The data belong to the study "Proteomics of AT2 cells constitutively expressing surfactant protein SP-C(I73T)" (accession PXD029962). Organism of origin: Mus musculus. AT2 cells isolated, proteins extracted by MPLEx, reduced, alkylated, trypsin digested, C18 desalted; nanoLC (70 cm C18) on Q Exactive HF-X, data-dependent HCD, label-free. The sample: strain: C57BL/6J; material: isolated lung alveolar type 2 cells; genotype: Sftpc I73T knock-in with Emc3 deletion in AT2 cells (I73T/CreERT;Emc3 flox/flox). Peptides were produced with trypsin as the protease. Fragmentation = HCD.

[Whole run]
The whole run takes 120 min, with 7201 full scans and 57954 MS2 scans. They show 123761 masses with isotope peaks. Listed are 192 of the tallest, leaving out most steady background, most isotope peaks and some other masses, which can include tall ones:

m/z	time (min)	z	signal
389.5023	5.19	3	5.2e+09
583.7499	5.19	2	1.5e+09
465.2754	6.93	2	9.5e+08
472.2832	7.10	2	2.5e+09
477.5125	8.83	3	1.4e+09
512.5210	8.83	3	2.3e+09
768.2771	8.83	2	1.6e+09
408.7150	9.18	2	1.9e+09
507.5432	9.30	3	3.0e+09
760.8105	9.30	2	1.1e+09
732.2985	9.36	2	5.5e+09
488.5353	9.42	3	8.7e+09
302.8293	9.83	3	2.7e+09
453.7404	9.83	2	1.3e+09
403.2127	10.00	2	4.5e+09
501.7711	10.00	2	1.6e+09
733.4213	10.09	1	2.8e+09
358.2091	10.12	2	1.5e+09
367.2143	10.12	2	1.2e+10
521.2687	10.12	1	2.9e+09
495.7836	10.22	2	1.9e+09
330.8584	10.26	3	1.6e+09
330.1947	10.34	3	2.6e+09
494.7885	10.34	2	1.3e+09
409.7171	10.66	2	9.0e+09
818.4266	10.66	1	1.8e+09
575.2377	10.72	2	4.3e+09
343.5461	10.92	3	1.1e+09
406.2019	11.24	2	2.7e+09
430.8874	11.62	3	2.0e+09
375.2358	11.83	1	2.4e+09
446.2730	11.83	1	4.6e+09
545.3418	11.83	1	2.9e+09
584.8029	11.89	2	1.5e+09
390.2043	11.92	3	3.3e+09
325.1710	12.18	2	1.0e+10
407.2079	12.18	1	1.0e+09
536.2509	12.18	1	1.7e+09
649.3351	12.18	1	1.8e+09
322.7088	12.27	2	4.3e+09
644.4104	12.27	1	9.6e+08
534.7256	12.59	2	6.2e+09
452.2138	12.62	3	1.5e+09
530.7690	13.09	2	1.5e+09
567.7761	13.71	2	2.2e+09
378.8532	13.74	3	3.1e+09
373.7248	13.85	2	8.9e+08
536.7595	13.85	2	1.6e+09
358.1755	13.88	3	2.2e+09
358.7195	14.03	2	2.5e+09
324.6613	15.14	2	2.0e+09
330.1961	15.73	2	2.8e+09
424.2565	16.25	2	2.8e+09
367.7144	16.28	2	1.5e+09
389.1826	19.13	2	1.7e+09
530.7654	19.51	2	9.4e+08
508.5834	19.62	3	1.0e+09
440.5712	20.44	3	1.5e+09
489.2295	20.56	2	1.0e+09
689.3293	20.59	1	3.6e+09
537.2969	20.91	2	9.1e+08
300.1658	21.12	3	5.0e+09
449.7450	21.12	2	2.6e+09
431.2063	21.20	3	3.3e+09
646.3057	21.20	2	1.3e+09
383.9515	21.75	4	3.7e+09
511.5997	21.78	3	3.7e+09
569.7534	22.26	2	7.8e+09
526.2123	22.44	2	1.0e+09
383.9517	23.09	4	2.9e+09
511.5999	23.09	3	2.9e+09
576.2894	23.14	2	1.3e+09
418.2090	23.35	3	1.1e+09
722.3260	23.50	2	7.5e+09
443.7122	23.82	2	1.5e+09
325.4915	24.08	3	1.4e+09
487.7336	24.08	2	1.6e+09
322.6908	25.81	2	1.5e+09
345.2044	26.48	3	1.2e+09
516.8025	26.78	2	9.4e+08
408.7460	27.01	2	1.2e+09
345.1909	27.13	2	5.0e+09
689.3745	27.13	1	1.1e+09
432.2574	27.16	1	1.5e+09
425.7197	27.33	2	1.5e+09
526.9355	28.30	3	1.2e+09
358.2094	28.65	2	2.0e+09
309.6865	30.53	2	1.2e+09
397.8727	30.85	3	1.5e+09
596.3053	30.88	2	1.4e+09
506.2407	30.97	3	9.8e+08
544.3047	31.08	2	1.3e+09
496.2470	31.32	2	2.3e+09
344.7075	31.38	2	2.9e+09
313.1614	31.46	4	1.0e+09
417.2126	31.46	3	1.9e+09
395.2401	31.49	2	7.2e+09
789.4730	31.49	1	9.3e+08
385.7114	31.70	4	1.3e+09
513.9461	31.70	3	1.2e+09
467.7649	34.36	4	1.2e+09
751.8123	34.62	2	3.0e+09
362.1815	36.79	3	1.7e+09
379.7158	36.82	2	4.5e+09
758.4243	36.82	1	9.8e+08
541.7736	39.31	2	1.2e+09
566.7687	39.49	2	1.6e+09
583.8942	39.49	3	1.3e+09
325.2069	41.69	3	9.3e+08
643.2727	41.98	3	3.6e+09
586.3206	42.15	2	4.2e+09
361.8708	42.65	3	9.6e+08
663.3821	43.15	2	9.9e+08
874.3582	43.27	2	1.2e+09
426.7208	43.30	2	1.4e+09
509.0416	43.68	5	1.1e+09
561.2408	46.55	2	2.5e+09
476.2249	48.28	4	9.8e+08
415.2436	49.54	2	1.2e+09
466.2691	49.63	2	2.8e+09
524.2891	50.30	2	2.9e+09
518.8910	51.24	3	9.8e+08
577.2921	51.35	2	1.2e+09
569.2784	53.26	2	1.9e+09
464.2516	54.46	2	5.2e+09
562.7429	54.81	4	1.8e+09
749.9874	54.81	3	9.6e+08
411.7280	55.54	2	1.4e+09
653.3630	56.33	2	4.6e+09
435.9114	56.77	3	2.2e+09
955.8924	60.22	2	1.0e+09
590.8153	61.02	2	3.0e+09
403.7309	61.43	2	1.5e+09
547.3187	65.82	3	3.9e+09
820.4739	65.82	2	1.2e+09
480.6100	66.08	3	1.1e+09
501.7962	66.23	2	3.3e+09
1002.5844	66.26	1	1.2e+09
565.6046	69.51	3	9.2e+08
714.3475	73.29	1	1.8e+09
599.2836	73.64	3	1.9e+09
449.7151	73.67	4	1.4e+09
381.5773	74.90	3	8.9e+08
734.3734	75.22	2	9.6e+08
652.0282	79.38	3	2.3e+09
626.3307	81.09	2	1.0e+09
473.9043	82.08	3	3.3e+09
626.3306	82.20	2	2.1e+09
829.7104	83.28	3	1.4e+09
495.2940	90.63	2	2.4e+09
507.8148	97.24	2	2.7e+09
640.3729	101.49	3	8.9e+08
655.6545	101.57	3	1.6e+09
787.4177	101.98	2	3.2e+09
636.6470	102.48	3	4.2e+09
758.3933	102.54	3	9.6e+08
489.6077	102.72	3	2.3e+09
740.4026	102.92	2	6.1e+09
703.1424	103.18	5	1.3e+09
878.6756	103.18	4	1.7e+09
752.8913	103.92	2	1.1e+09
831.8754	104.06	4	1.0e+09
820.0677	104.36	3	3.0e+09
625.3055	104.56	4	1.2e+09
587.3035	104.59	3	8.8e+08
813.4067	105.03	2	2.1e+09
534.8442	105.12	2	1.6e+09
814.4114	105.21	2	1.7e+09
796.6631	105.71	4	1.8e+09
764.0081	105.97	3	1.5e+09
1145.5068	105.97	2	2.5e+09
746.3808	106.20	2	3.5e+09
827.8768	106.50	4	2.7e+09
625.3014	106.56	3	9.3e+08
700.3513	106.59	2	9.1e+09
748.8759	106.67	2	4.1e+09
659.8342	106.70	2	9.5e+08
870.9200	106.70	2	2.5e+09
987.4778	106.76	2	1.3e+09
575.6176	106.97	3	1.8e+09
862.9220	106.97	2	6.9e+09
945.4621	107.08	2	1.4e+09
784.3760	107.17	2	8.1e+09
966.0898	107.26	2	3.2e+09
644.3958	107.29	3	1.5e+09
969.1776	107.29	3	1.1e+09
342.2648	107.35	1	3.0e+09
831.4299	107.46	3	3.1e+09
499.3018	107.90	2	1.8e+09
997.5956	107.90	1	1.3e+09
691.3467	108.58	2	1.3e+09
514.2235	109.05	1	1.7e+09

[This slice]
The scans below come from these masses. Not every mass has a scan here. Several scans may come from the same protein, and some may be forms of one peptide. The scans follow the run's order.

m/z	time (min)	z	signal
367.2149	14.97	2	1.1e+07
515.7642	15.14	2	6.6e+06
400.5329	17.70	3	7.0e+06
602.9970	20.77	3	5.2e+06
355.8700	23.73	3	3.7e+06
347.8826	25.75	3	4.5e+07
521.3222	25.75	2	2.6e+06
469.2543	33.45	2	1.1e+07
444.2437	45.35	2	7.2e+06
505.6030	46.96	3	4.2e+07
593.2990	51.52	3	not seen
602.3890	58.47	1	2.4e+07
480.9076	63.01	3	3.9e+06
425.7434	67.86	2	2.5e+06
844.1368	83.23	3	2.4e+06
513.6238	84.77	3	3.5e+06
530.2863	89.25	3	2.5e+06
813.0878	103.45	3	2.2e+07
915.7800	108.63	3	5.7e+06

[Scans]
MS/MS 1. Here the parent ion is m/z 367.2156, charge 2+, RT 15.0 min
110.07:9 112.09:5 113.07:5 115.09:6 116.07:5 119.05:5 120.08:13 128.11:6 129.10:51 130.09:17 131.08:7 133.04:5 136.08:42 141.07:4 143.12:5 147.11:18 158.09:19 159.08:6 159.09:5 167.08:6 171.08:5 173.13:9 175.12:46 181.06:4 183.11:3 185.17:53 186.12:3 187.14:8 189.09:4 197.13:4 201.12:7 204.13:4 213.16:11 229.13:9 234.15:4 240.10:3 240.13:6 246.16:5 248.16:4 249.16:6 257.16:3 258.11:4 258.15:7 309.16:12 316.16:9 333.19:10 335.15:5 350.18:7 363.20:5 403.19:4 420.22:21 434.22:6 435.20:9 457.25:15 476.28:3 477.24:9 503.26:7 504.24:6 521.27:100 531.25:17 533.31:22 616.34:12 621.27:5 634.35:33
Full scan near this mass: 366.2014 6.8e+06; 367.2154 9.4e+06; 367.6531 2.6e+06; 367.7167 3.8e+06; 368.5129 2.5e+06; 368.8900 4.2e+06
Assigned peaks:
y1 +R: 175.12
y3 +ST: 363.20
y4 +L: 476.28
y5 +G: 533.31
y6 +T: 634.35
b2 +VT: 201.12
b3 +G: 258.15
y1-17: 158.09
y6-18: 616.34
b2-18: 183.11
b3-18: 240.13
a2: 173.13
R-17 immonium: 112.09
First choice: VTGLSTR 95%
From: Zinc fingers and homeoboxes protein 3 (Zhx3, Q8C0Q2)

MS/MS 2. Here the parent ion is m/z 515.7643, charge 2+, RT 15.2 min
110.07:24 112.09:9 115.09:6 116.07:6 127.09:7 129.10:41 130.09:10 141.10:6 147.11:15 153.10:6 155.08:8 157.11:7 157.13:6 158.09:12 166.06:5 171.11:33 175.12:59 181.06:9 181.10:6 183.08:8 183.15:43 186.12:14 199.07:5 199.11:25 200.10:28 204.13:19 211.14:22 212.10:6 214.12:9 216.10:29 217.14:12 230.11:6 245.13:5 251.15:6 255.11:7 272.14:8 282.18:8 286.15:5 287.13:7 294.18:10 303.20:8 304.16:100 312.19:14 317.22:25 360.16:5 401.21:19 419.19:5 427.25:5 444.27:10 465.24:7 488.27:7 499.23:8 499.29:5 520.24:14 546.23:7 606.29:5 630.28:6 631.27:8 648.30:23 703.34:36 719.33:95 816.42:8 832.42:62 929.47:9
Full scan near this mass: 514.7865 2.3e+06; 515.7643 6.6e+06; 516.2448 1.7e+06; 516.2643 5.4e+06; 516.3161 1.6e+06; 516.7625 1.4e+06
Assigned peaks:
y1 +R: 175.12
y2 +E: 304.16
y3 +D: 419.19
y4 +T: 520.24
y5 +Q: 648.30
y6 +A: 719.33
y7 +L: 832.42
y8 +P: 929.47
y8^2: 465.24
b2 +TP: 199.11
b3 +L: 312.19
y1-18: 157.11
y1-17: 158.09
y2-18: 286.15
y2-17: 287.13
y5-18: 630.28
y5-17: 631.27
b2-18: 181.10
b3-18: 294.18
a2: 171.11
internal PL-28: 183.15
internal AQ: 200.10
internal PL: 211.14
internal QT-18: 212.10
internal QT: 230.11
internal PLA: 282.18
R-17 immonium: 112.09
First choice: TPLAQTDER 99%
From: Cordon-bleu protein-like 1 (Cobll1, Q3UMF0)

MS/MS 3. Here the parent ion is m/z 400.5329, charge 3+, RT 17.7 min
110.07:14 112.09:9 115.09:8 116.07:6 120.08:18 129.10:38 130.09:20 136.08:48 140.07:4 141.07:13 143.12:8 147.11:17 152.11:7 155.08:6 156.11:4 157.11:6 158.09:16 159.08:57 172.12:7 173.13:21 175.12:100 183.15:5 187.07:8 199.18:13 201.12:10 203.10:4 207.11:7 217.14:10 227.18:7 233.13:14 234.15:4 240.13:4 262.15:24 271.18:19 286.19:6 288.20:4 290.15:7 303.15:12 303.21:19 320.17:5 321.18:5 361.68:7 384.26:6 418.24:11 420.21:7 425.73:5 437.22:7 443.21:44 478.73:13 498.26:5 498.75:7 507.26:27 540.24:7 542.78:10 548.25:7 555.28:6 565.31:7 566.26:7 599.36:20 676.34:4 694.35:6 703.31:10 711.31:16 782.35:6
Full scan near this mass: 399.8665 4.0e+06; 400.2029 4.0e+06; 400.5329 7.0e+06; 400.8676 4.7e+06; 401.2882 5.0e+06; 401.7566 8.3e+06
Assigned peaks:
y1 +K: 147.11
y2 +R: 303.21
y2^2: 152.11
y3 +D: 418.24
y4 +F: 565.31
y5 +E: 694.35
y6^2 +R: 425.73
y7^2 +Y: 507.26
y8^2 +A: 542.78
b2 +DA: 187.07
b6: 782.35
y1-18: 129.10
y1-17: 130.09
y2-17: 286.19
y5-18: 676.34
y7-18^2: 498.26
y7-17^2: 498.75
a2: 159.08
internal REFD: 548.25
R-17 immonium: 112.09
F immonium: 120.08
Y immonium: 136.08
First choice: DAYREFDRK 99%
From: Rho GTPase-activating protein 1 (Arhgap1, Q5FWK3)

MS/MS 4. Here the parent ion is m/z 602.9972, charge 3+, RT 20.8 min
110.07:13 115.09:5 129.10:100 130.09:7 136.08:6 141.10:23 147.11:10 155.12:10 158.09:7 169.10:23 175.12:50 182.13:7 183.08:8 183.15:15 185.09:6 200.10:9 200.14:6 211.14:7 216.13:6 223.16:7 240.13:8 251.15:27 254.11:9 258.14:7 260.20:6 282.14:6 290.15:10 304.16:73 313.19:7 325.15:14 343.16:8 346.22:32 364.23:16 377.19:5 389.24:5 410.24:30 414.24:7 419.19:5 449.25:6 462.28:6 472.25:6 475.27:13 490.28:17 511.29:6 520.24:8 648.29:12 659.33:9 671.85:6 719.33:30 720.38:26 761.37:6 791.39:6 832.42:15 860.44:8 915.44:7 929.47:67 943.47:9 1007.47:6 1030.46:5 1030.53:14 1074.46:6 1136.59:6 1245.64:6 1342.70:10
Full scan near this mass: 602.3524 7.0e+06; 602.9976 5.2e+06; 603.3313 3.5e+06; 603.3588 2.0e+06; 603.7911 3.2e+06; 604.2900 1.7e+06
Relative to scan 2, this peptide measures about 776.46 Da heavier. The peaks in common include that scan's y1, y2, y3, y4, y5, y6, y7 and y8.
Assigned peaks:
y1 +R: 175.12
y2 +E: 304.16
y3 +D: 419.19
y4 +T: 520.24
y5 +Q: 648.29
y6 +A: 719.33
y7 +L: 832.42
y8 +P: 929.47
y9 +T: 1030.53
y11 +SK: 1245.64
y12 +P: 1342.70
y12^2: 671.85
y13^2 +P: 720.38
b2 +KA: 200.14
y1-17: 158.09
b2-18: 182.13
internal APA: 240.13
internal PPS: 282.14
internal PSK: 313.19
internal PPSK: 410.24
internal PSKT: 414.24
internal PPSKT: 511.29
First choice: KAPAPPSKTPLAQTDER 99%
From: Cordon-bleu protein-like 1 (Cobll1, Q3UMF0)
Likely interfering peptide: AQM[Oxidation]VQEDLEK, charge 2, m/z 603.79; its peaks: y1 147.11, b2 200.10, y3 389.24, y6 761.37, y7 860.44, y8 1007.47

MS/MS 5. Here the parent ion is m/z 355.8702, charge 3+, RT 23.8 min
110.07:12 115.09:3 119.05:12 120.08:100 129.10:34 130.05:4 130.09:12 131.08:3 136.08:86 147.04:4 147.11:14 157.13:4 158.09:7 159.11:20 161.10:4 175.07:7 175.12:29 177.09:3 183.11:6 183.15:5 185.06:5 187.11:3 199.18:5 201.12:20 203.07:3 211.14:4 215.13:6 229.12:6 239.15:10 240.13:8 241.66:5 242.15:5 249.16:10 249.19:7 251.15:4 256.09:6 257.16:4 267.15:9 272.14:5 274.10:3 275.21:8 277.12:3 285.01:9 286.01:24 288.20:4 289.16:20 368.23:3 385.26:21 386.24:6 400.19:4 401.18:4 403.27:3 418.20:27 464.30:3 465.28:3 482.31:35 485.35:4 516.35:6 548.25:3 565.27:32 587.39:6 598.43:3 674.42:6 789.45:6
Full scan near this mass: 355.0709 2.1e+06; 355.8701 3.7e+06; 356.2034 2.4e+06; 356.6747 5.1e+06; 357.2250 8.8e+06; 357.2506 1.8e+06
Assigned peaks:
y1 +K: 147.11
y2 +K: 275.21
y3 +Q: 403.27
y4 +L: 516.35
y5 +A: 587.39
y6 +S: 674.42
y7 +D: 789.45
y1-18: 129.10
y1-17: 130.09
y3-18: 385.26
y3-17: 386.24
a2: 249.16
internal DSA-18: 256.09
internal DSA: 274.10
Y immonium: 136.08
First choice: YLDSALQKK 99%
From: Chloride intracellular channel protein 3 (Clic3, Q9D7P7)

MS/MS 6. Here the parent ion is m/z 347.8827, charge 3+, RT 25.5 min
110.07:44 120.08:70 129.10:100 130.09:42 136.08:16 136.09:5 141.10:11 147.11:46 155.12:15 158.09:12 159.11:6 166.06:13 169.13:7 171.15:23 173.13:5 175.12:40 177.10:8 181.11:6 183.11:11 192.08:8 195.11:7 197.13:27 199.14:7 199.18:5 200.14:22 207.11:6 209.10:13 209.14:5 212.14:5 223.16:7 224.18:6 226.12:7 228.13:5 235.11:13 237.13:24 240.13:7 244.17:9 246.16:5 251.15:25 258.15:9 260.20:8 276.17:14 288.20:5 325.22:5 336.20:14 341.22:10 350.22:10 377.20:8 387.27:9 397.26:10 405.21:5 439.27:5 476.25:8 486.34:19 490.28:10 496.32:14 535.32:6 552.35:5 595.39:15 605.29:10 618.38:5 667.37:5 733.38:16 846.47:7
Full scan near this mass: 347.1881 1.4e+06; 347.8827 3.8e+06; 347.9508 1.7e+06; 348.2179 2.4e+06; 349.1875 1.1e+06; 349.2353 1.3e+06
Assigned peaks:
y1 +K: 147.11
y2 +I: 260.20
b2 +NL: 228.13
b3 +L: 341.22
y1-18: 129.10
y1-17: 130.09
a2: 200.14
First choice: NLLNLDVIK 90%
From: WD repeat domain 36 (Wdr36, Q3TAQ9)

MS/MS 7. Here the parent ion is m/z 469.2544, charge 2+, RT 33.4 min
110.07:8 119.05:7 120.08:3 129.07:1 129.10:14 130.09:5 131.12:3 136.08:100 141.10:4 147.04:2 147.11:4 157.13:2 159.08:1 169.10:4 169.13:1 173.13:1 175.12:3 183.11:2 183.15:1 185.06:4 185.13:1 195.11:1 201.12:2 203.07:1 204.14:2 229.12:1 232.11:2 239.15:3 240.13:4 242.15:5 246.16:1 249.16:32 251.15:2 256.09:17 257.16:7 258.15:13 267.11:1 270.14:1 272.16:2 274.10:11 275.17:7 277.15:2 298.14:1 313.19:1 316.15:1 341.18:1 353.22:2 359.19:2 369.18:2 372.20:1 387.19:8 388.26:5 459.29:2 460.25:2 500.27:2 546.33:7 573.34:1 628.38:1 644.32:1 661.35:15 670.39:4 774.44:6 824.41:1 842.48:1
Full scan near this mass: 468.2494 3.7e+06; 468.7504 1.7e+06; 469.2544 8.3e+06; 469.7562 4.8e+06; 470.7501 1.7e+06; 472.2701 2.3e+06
Against scan 5, the neutral mass is about 128.09 Da lighter. Shared peaks include that scan's y1. Moved by the same mass: that scan's y3 to 275.17 (y2 here), y4 to 388.26 (y3 here), y5 to 459.29 (y4 here), y6 to 546.33 (y5 here), y7 to 661.35 (y6 here).
Assigned peaks:
y1 +K: 147.11
y2 +Q: 275.17
y3 +L: 388.26
y4 +A: 459.29
y5 +S: 546.33
y6 +D: 661.35
y7 +L: 774.44
b2 +YL: 277.15
y1-18: 129.10
y1-17: 130.09
y2-18: 257.16
y2-17: 258.15
y6-17: 644.32
a2: 249.16
parent-18^2: 460.25
internal AL-28: 157.13
internal SA: 159.08
internal DS-18: 185.06
internal AL: 185.13
internal LD-28: 201.12
internal DS: 203.07
internal LD: 229.12
internal LQ: 242.15
internal DSA-18: 256.09
internal SAL: 272.16
internal DSA: 274.10
internal LDS-18: 298.14
internal ALQ: 313.19
internal LDS: 316.15
internal LDSA: 387.19
Y immonium: 136.08
First choice: YLDSALQK 99%
From: Chloride intracellular channel protein 3 (Clic3, Q9D7P7)

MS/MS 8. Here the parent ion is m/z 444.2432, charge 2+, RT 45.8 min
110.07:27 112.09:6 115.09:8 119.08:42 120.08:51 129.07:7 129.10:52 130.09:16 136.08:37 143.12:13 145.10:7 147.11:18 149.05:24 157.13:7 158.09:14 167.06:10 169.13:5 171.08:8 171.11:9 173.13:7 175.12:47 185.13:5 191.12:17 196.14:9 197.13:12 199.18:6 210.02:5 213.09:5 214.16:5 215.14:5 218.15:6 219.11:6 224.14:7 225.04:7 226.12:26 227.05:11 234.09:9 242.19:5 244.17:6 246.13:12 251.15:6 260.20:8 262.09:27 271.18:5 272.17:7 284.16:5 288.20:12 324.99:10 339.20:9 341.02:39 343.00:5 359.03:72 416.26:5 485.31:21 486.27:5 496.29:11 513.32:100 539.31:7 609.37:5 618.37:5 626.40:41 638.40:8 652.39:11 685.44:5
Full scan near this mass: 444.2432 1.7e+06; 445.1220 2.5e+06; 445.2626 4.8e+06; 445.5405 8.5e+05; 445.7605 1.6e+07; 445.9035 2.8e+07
Assigned peaks:
y1 +R: 175.12
y2 +I: 288.20
y3 +Q: 416.26
y4 +P: 513.32
y5 +L: 626.40
b2 +TC[Carbamidomethyl]: 262.09
y1-17: 158.09
y2-17: 271.18
y4-17: 496.29
y5-17: 609.37
a2: 234.09
internal LPQ: 339.20
R-17 immonium: 112.09
First choice: TC[Carbamidomethyl]LPQIR 99%
From: Copine-3 (Cpne3, Q8BT60)

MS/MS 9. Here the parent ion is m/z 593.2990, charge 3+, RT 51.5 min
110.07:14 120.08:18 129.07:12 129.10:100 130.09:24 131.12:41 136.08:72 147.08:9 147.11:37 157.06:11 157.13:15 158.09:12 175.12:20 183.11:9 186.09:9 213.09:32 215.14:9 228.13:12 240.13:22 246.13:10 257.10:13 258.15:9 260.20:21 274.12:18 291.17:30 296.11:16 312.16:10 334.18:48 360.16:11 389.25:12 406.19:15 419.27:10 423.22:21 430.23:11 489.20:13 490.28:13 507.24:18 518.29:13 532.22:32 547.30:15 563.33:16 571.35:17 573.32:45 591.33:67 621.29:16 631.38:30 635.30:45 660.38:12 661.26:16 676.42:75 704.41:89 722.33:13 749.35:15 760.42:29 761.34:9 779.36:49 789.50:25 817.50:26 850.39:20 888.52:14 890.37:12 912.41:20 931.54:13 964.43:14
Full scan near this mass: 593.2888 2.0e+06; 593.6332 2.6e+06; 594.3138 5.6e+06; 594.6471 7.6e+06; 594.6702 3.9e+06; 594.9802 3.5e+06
Assigned peaks:
y1 +R: 175.12
y3 +TL: 389.25
y4 +E: 518.29
y5 +L: 631.38
y6 +E: 760.42
y7 +K: 888.52
b4: 532.22
b5 +E: 661.26
b7 +TQ: 890.37
y1-17: 158.09
First choice: RMEDETQKELETLR 90%
From: a variant or close relative of Phosphatidylinositol transfer protein beta isoform (Pitpnb, P53811)
Likely interfering peptide: LC[Carbamidomethyl]YNPDFEK, charge 2, m/z 593.27; its peaks: y1 147.11, b2 274.12, y3 423.22, y5 635.30, y6 749.35, y7 912.41

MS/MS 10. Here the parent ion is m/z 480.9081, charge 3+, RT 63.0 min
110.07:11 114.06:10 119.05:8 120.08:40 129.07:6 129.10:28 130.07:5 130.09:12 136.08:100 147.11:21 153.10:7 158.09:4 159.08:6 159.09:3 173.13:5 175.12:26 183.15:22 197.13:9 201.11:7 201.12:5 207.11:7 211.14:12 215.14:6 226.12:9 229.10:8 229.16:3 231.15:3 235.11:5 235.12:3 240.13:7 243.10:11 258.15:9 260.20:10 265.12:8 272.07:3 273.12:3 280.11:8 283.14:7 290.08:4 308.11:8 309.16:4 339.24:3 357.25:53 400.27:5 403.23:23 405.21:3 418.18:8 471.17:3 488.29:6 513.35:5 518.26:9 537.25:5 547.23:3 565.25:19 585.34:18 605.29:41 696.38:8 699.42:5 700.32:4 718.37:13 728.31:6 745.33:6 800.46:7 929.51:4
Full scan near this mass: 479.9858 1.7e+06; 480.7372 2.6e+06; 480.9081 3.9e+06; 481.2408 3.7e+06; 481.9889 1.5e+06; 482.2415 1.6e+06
Assigned peaks:
y1 +K: 147.11
y2 +L: 260.20
y3 +P: 357.25
y4 +M: 488.29
y5 +P: 585.34
b2 +KE: 258.15
b3 +C[Carbamidomethyl]: 418.18
b4 +F: 565.25
b5 +Y: 728.31
y1-18: 129.10
y1-17: 130.09
y3-18: 339.24
y6-17: 696.38
b2-18: 240.13
b4-18: 547.23
a4: 537.25
a5: 700.32
internal PL-28: 183.15
internal PM-28: 201.11
internal PL: 211.14
internal QP: 226.12
internal PM: 229.10
internal EC[Carbamidomethyl]-18: 272.07
internal C[Carbamidomethyl]F-28: 280.11
internal EC[Carbamidomethyl]: 290.08
internal C[Carbamidomethyl]F: 308.11
internal C[Carbamidomethyl]FY: 471.17
F immonium: 120.08
Y immonium: 136.08
First choice: KEC[Carbamidomethyl]FYQPMPLK 99%
From: Transmembrane emp24 domain-containing protein 5 (Tmed5, Q9CXE7)

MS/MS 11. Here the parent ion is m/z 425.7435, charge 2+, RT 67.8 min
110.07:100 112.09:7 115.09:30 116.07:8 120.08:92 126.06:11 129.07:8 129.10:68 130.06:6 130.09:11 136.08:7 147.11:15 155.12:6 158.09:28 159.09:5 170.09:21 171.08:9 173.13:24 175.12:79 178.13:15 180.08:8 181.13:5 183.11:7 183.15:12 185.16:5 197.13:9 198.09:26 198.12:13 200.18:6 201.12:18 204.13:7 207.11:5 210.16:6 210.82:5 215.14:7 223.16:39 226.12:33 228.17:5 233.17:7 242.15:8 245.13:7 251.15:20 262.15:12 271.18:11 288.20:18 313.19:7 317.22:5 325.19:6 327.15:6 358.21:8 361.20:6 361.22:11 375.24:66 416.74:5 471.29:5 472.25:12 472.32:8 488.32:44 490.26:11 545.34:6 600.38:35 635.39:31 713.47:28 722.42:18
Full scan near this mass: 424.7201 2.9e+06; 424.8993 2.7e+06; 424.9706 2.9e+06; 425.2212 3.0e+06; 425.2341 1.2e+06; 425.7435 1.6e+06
Assigned peaks:
y1 +R: 175.12
y2 +I: 288.20
y3 +S: 375.24
y4 +L: 488.32
y5 +F: 635.39
y6 +S: 722.42
y1-17: 158.09
y2-17: 271.18
y3-17: 358.21
y4-17: 471.29
b2-18: 198.09
parent-18^2: 416.74
R-17 immonium: 112.09
F immonium: 120.08
First choice: QSFLSIR 99%
From: EF-hand calcium-binding domain-containing protein 4B (Cracr2a, Q3UP38)

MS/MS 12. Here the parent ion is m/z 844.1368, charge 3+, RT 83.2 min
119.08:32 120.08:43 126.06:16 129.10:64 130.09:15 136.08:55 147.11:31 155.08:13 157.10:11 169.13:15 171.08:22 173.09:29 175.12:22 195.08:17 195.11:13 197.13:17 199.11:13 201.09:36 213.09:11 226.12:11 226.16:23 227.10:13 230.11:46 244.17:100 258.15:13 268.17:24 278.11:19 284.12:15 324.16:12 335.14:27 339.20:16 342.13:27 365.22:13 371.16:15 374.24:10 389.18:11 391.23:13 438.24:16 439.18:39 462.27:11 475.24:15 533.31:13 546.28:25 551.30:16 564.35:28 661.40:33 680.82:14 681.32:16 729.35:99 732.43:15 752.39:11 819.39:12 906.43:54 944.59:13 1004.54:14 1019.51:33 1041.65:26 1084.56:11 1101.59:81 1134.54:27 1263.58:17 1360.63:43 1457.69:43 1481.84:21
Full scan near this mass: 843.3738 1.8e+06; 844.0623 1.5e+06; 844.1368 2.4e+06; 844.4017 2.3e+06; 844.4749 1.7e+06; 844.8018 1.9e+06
Assigned peaks:
y1 +K: 147.11
y3 +NL: 374.24
y4^2 +L: 244.17
y7 +GTS: 732.43
y10 +GSQ: 1004.54
y11 +P: 1101.59
y11^2: 551.30
y15: 1481.84
b2 +AE: 201.09
y1-18: 129.10
y1-17: 130.09
y11-17: 1084.56
b3-18: 284.12
b4-18: 371.16
a2: 173.09
internal PVA: 268.17
internal PVAA: 339.20
internal PPVA: 365.22
internal PPPV: 391.23
internal PPPVA: 462.27
internal PPPVAA: 533.31
internal PPVAAK: 564.35
First choice: AETSPPPVAAKPVALPGSQGTSLNLK 90%
From: Cordon-bleu protein-like 1 (Cobll1, Q3UMF0)
Likely interfering peptide: TQPPEDISC[Carbamidomethyl]IAWNR, charge 2, m/z 843.90; its peaks: y1 175.12, b2 230.11, y3 475.24, y4 546.28, y6 819.39, y7 906.43, y8 1019.51, y9 1134.54, y10 1263.58, y11 1360.63, y12 1457.69

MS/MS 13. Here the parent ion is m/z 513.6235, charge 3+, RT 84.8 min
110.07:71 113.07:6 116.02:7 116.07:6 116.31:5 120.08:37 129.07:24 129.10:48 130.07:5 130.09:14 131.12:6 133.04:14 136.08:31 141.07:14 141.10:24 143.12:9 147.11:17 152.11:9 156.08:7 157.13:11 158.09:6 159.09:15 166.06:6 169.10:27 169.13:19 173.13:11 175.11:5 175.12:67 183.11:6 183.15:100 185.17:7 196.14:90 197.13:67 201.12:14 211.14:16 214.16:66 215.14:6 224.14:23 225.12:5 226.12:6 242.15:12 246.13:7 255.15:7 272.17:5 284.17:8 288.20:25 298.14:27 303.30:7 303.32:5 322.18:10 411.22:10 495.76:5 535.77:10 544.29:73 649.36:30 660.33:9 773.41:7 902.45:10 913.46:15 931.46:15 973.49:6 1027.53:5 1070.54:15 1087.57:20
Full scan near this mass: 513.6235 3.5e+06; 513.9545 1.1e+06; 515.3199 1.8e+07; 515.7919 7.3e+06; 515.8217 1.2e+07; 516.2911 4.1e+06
Assigned peaks:
y1 +R: 175.12
y8^2: 495.76
y9 +P: 1087.57
y9^2: 544.29
y11^2 +PI: 649.36
b2 +QL: 242.15
y1-17: 158.09
y5-17: 660.33
y6-17: 773.41
y7-17: 902.45
y8-17: 973.49
y9-17: 1070.54
y9-17^2: 535.77
b2-18: 224.14
b2-17: 225.12
b3-17: 322.18
a2: 214.16
internal PAE: 298.14
internal IPAE: 411.22
C(cam) immonium: 133.04
First choice: QLPIPAELSC[Carbamidomethyl]VRR 90%
From: Chloride intracellular channel protein 3 (Clic3, Q9D7P7)

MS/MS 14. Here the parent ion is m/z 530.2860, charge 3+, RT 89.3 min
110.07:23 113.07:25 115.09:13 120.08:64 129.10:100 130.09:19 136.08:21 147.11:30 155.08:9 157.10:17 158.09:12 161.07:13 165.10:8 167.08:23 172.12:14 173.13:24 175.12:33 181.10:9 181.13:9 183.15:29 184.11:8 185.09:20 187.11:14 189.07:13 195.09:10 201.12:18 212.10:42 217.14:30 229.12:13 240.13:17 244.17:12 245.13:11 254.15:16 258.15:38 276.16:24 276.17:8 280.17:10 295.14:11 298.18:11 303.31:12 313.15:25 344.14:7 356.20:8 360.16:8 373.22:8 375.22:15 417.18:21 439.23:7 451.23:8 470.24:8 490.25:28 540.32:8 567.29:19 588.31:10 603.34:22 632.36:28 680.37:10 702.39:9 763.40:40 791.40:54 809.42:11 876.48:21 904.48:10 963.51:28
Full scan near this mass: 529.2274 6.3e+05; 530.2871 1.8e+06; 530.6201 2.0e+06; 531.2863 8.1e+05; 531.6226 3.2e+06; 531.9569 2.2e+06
Assigned peaks:
y1 +K: 147.11
y2 +E: 276.16
y3 +V: 375.22
y4 +D: 490.25
y5 +L: 603.34
y7 +GM: 791.40
y8 +I: 904.48
b2 +FK: 276.17
b3 +P: 373.22
b5 +NT: 588.31
y1-18: 129.10
y1-17: 130.09
y2-18: 258.15
b3-17: 356.20
b4-17: 470.24
internal PNT-18: 295.14
internal PNT: 313.15
internal DVE: 344.14
internal MLD: 360.16
internal GMLD: 417.18
F immonium: 120.08
First choice: FKPNTPIGMLDVEK 99%
From: Cordon-bleu protein-like 1 (Cobll1, Q3UMF0)

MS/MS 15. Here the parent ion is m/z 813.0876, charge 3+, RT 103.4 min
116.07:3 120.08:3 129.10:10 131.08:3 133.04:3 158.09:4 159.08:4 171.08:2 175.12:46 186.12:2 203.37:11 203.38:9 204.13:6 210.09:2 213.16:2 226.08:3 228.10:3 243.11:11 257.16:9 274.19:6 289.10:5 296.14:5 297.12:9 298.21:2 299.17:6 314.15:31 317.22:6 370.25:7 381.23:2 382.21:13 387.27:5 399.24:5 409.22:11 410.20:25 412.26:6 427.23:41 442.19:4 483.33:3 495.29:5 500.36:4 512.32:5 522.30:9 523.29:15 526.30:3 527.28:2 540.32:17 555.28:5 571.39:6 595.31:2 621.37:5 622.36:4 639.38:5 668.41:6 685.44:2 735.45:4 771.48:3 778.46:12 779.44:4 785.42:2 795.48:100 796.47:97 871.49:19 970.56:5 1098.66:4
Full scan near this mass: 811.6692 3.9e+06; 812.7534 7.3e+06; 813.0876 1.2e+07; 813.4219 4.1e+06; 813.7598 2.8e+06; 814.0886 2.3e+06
Assigned peaks:
y2 +GK: 204.13
y3 +L: 317.22
y8: 871.49
y9 +V: 970.56
y10 +K: 1098.66
b2 +AS: 159.08
y1-18: 129.10
y2-18: 186.12
b3-18: 228.10
a2: 131.08
F immonium: 120.08
C(cam) immonium: 133.04
First choice: ASSTC[Carbamidomethyl]QLTFENVKVPETNILGK as its M+1 isotope 75%; alternatively ASSTC[Carbamidomethyl]QLTFEN[Deamidated]VKVPETNILGK 5%
Deamidation and a 13C precursor both add about 1 Da.
From: Short/branched chain specific acyl-CoA dehydrogenase, mitochondrial (Acadsb, Q9DBL1)

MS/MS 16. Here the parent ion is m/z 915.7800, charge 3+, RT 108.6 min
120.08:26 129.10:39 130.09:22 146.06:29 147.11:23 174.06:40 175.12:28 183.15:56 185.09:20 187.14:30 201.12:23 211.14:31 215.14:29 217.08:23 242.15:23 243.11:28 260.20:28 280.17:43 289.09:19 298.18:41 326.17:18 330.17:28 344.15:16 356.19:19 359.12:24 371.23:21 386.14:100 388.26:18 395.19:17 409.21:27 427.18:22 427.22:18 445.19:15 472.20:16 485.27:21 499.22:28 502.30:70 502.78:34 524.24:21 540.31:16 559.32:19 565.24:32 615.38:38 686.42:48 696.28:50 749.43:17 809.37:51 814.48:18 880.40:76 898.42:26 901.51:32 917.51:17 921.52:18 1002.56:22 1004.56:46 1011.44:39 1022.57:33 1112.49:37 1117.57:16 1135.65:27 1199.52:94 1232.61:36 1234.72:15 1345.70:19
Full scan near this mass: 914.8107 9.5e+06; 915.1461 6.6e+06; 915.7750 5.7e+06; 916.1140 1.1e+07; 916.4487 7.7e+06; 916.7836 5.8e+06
Assigned peaks:
y1 +K: 147.11
y2 +L: 260.20
y3 +Q: 388.26
y4 +N: 502.30
y5 +L: 615.38
y6 +A: 686.42
y7 +Q: 814.48
y8 +S: 901.51
y9 +T: 1002.56
y11 +DD: 1232.61
y12 +L: 1345.70
b1 +[Acetyl]-M: 174.06
b2 +D: 289.09
b3 +P: 386.14
b4 +L: 499.22
y1-18: 129.10
y1-17: 130.09
y3-17: 371.23
y4-17: 485.27
a1: 146.06
internal PLS-18: 280.17
internal PLS: 298.18
internal DPL: 326.17
internal LSE: 330.17
internal DDL: 344.15
internal LNQ: 356.19
internal QDD: 359.12
internal PLSE: 427.22
internal DDLT: 445.19
internal LQDD: 472.20
internal PLSEL: 540.31
First choice: [Acetyl]-MDPLSELQDDLTLDDTSQALNQLK 99%
From: Rho GTPase-activating protein 1 (Arhgap1, Q5FWK3)

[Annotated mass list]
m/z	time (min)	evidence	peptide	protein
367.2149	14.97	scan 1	VTGLSTR	Zhx3
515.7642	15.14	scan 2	TPLAQTDER	Cobll1
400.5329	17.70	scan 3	DAYREFDRK	Arhgap1
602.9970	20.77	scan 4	KAPAPPSKTPLAQTDER	Cobll1
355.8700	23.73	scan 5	YLDSALQKK	Clic3
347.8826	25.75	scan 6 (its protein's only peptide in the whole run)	NLLNLDVIK	Wdr36 (rests on one peptide)
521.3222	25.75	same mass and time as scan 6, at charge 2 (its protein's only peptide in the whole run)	NLLNLDVIK	Wdr36 (rests on one peptide)
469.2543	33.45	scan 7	YLDSALQK	Clic3
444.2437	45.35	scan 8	TC[Carbamidomethyl]LPQIR	Cpne3
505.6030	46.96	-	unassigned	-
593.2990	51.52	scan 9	RMEDETQKELETLR	a variant or close relative of Pitpnb
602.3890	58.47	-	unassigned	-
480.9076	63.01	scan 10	KEC[Carbamidomethyl]FYQPMPLK	Tmed5
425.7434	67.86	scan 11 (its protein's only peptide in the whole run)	QSFLSIR	Cracr2a (rests on one peptide)
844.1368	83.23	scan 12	AETSPPPVAAKPVALPGSQGTSLNLK	Cobll1
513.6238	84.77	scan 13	QLPIPAELSC[Carbamidomethyl]VRR	Clic3
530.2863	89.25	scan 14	FKPNTPIGMLDVEK	Cobll1
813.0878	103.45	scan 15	ASSTC[Carbamidomethyl]QLTFENVKVPETNILGK as its M+1 isotope (uncertain)	Acadsb
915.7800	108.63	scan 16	[Acetyl]-MDPLSELQDDLTLDDTSQALNQLK	Arhgap1

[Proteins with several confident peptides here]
- Scans 2, 4, 12 and 14: 4 peptides of Cordon-bleu protein-like 1 (Cobll1, Q3UMF0). These scans cover residues 156-169, 403-419 and 1089-1114 of its 1273 residues.
- Scans 3 and 16: 2 peptides of Rho GTPase-activating protein 1 (Arhgap1, Q5FWK3). These scans cover residues 1-24 and 142-150 of its 439 residues.
- Scans 5, 7 and 13: 3 peptides of Chloride intracellular channel protein 3 (Clic3, Q9D7P7). These scans cover residues 193-214 of its 237 residues.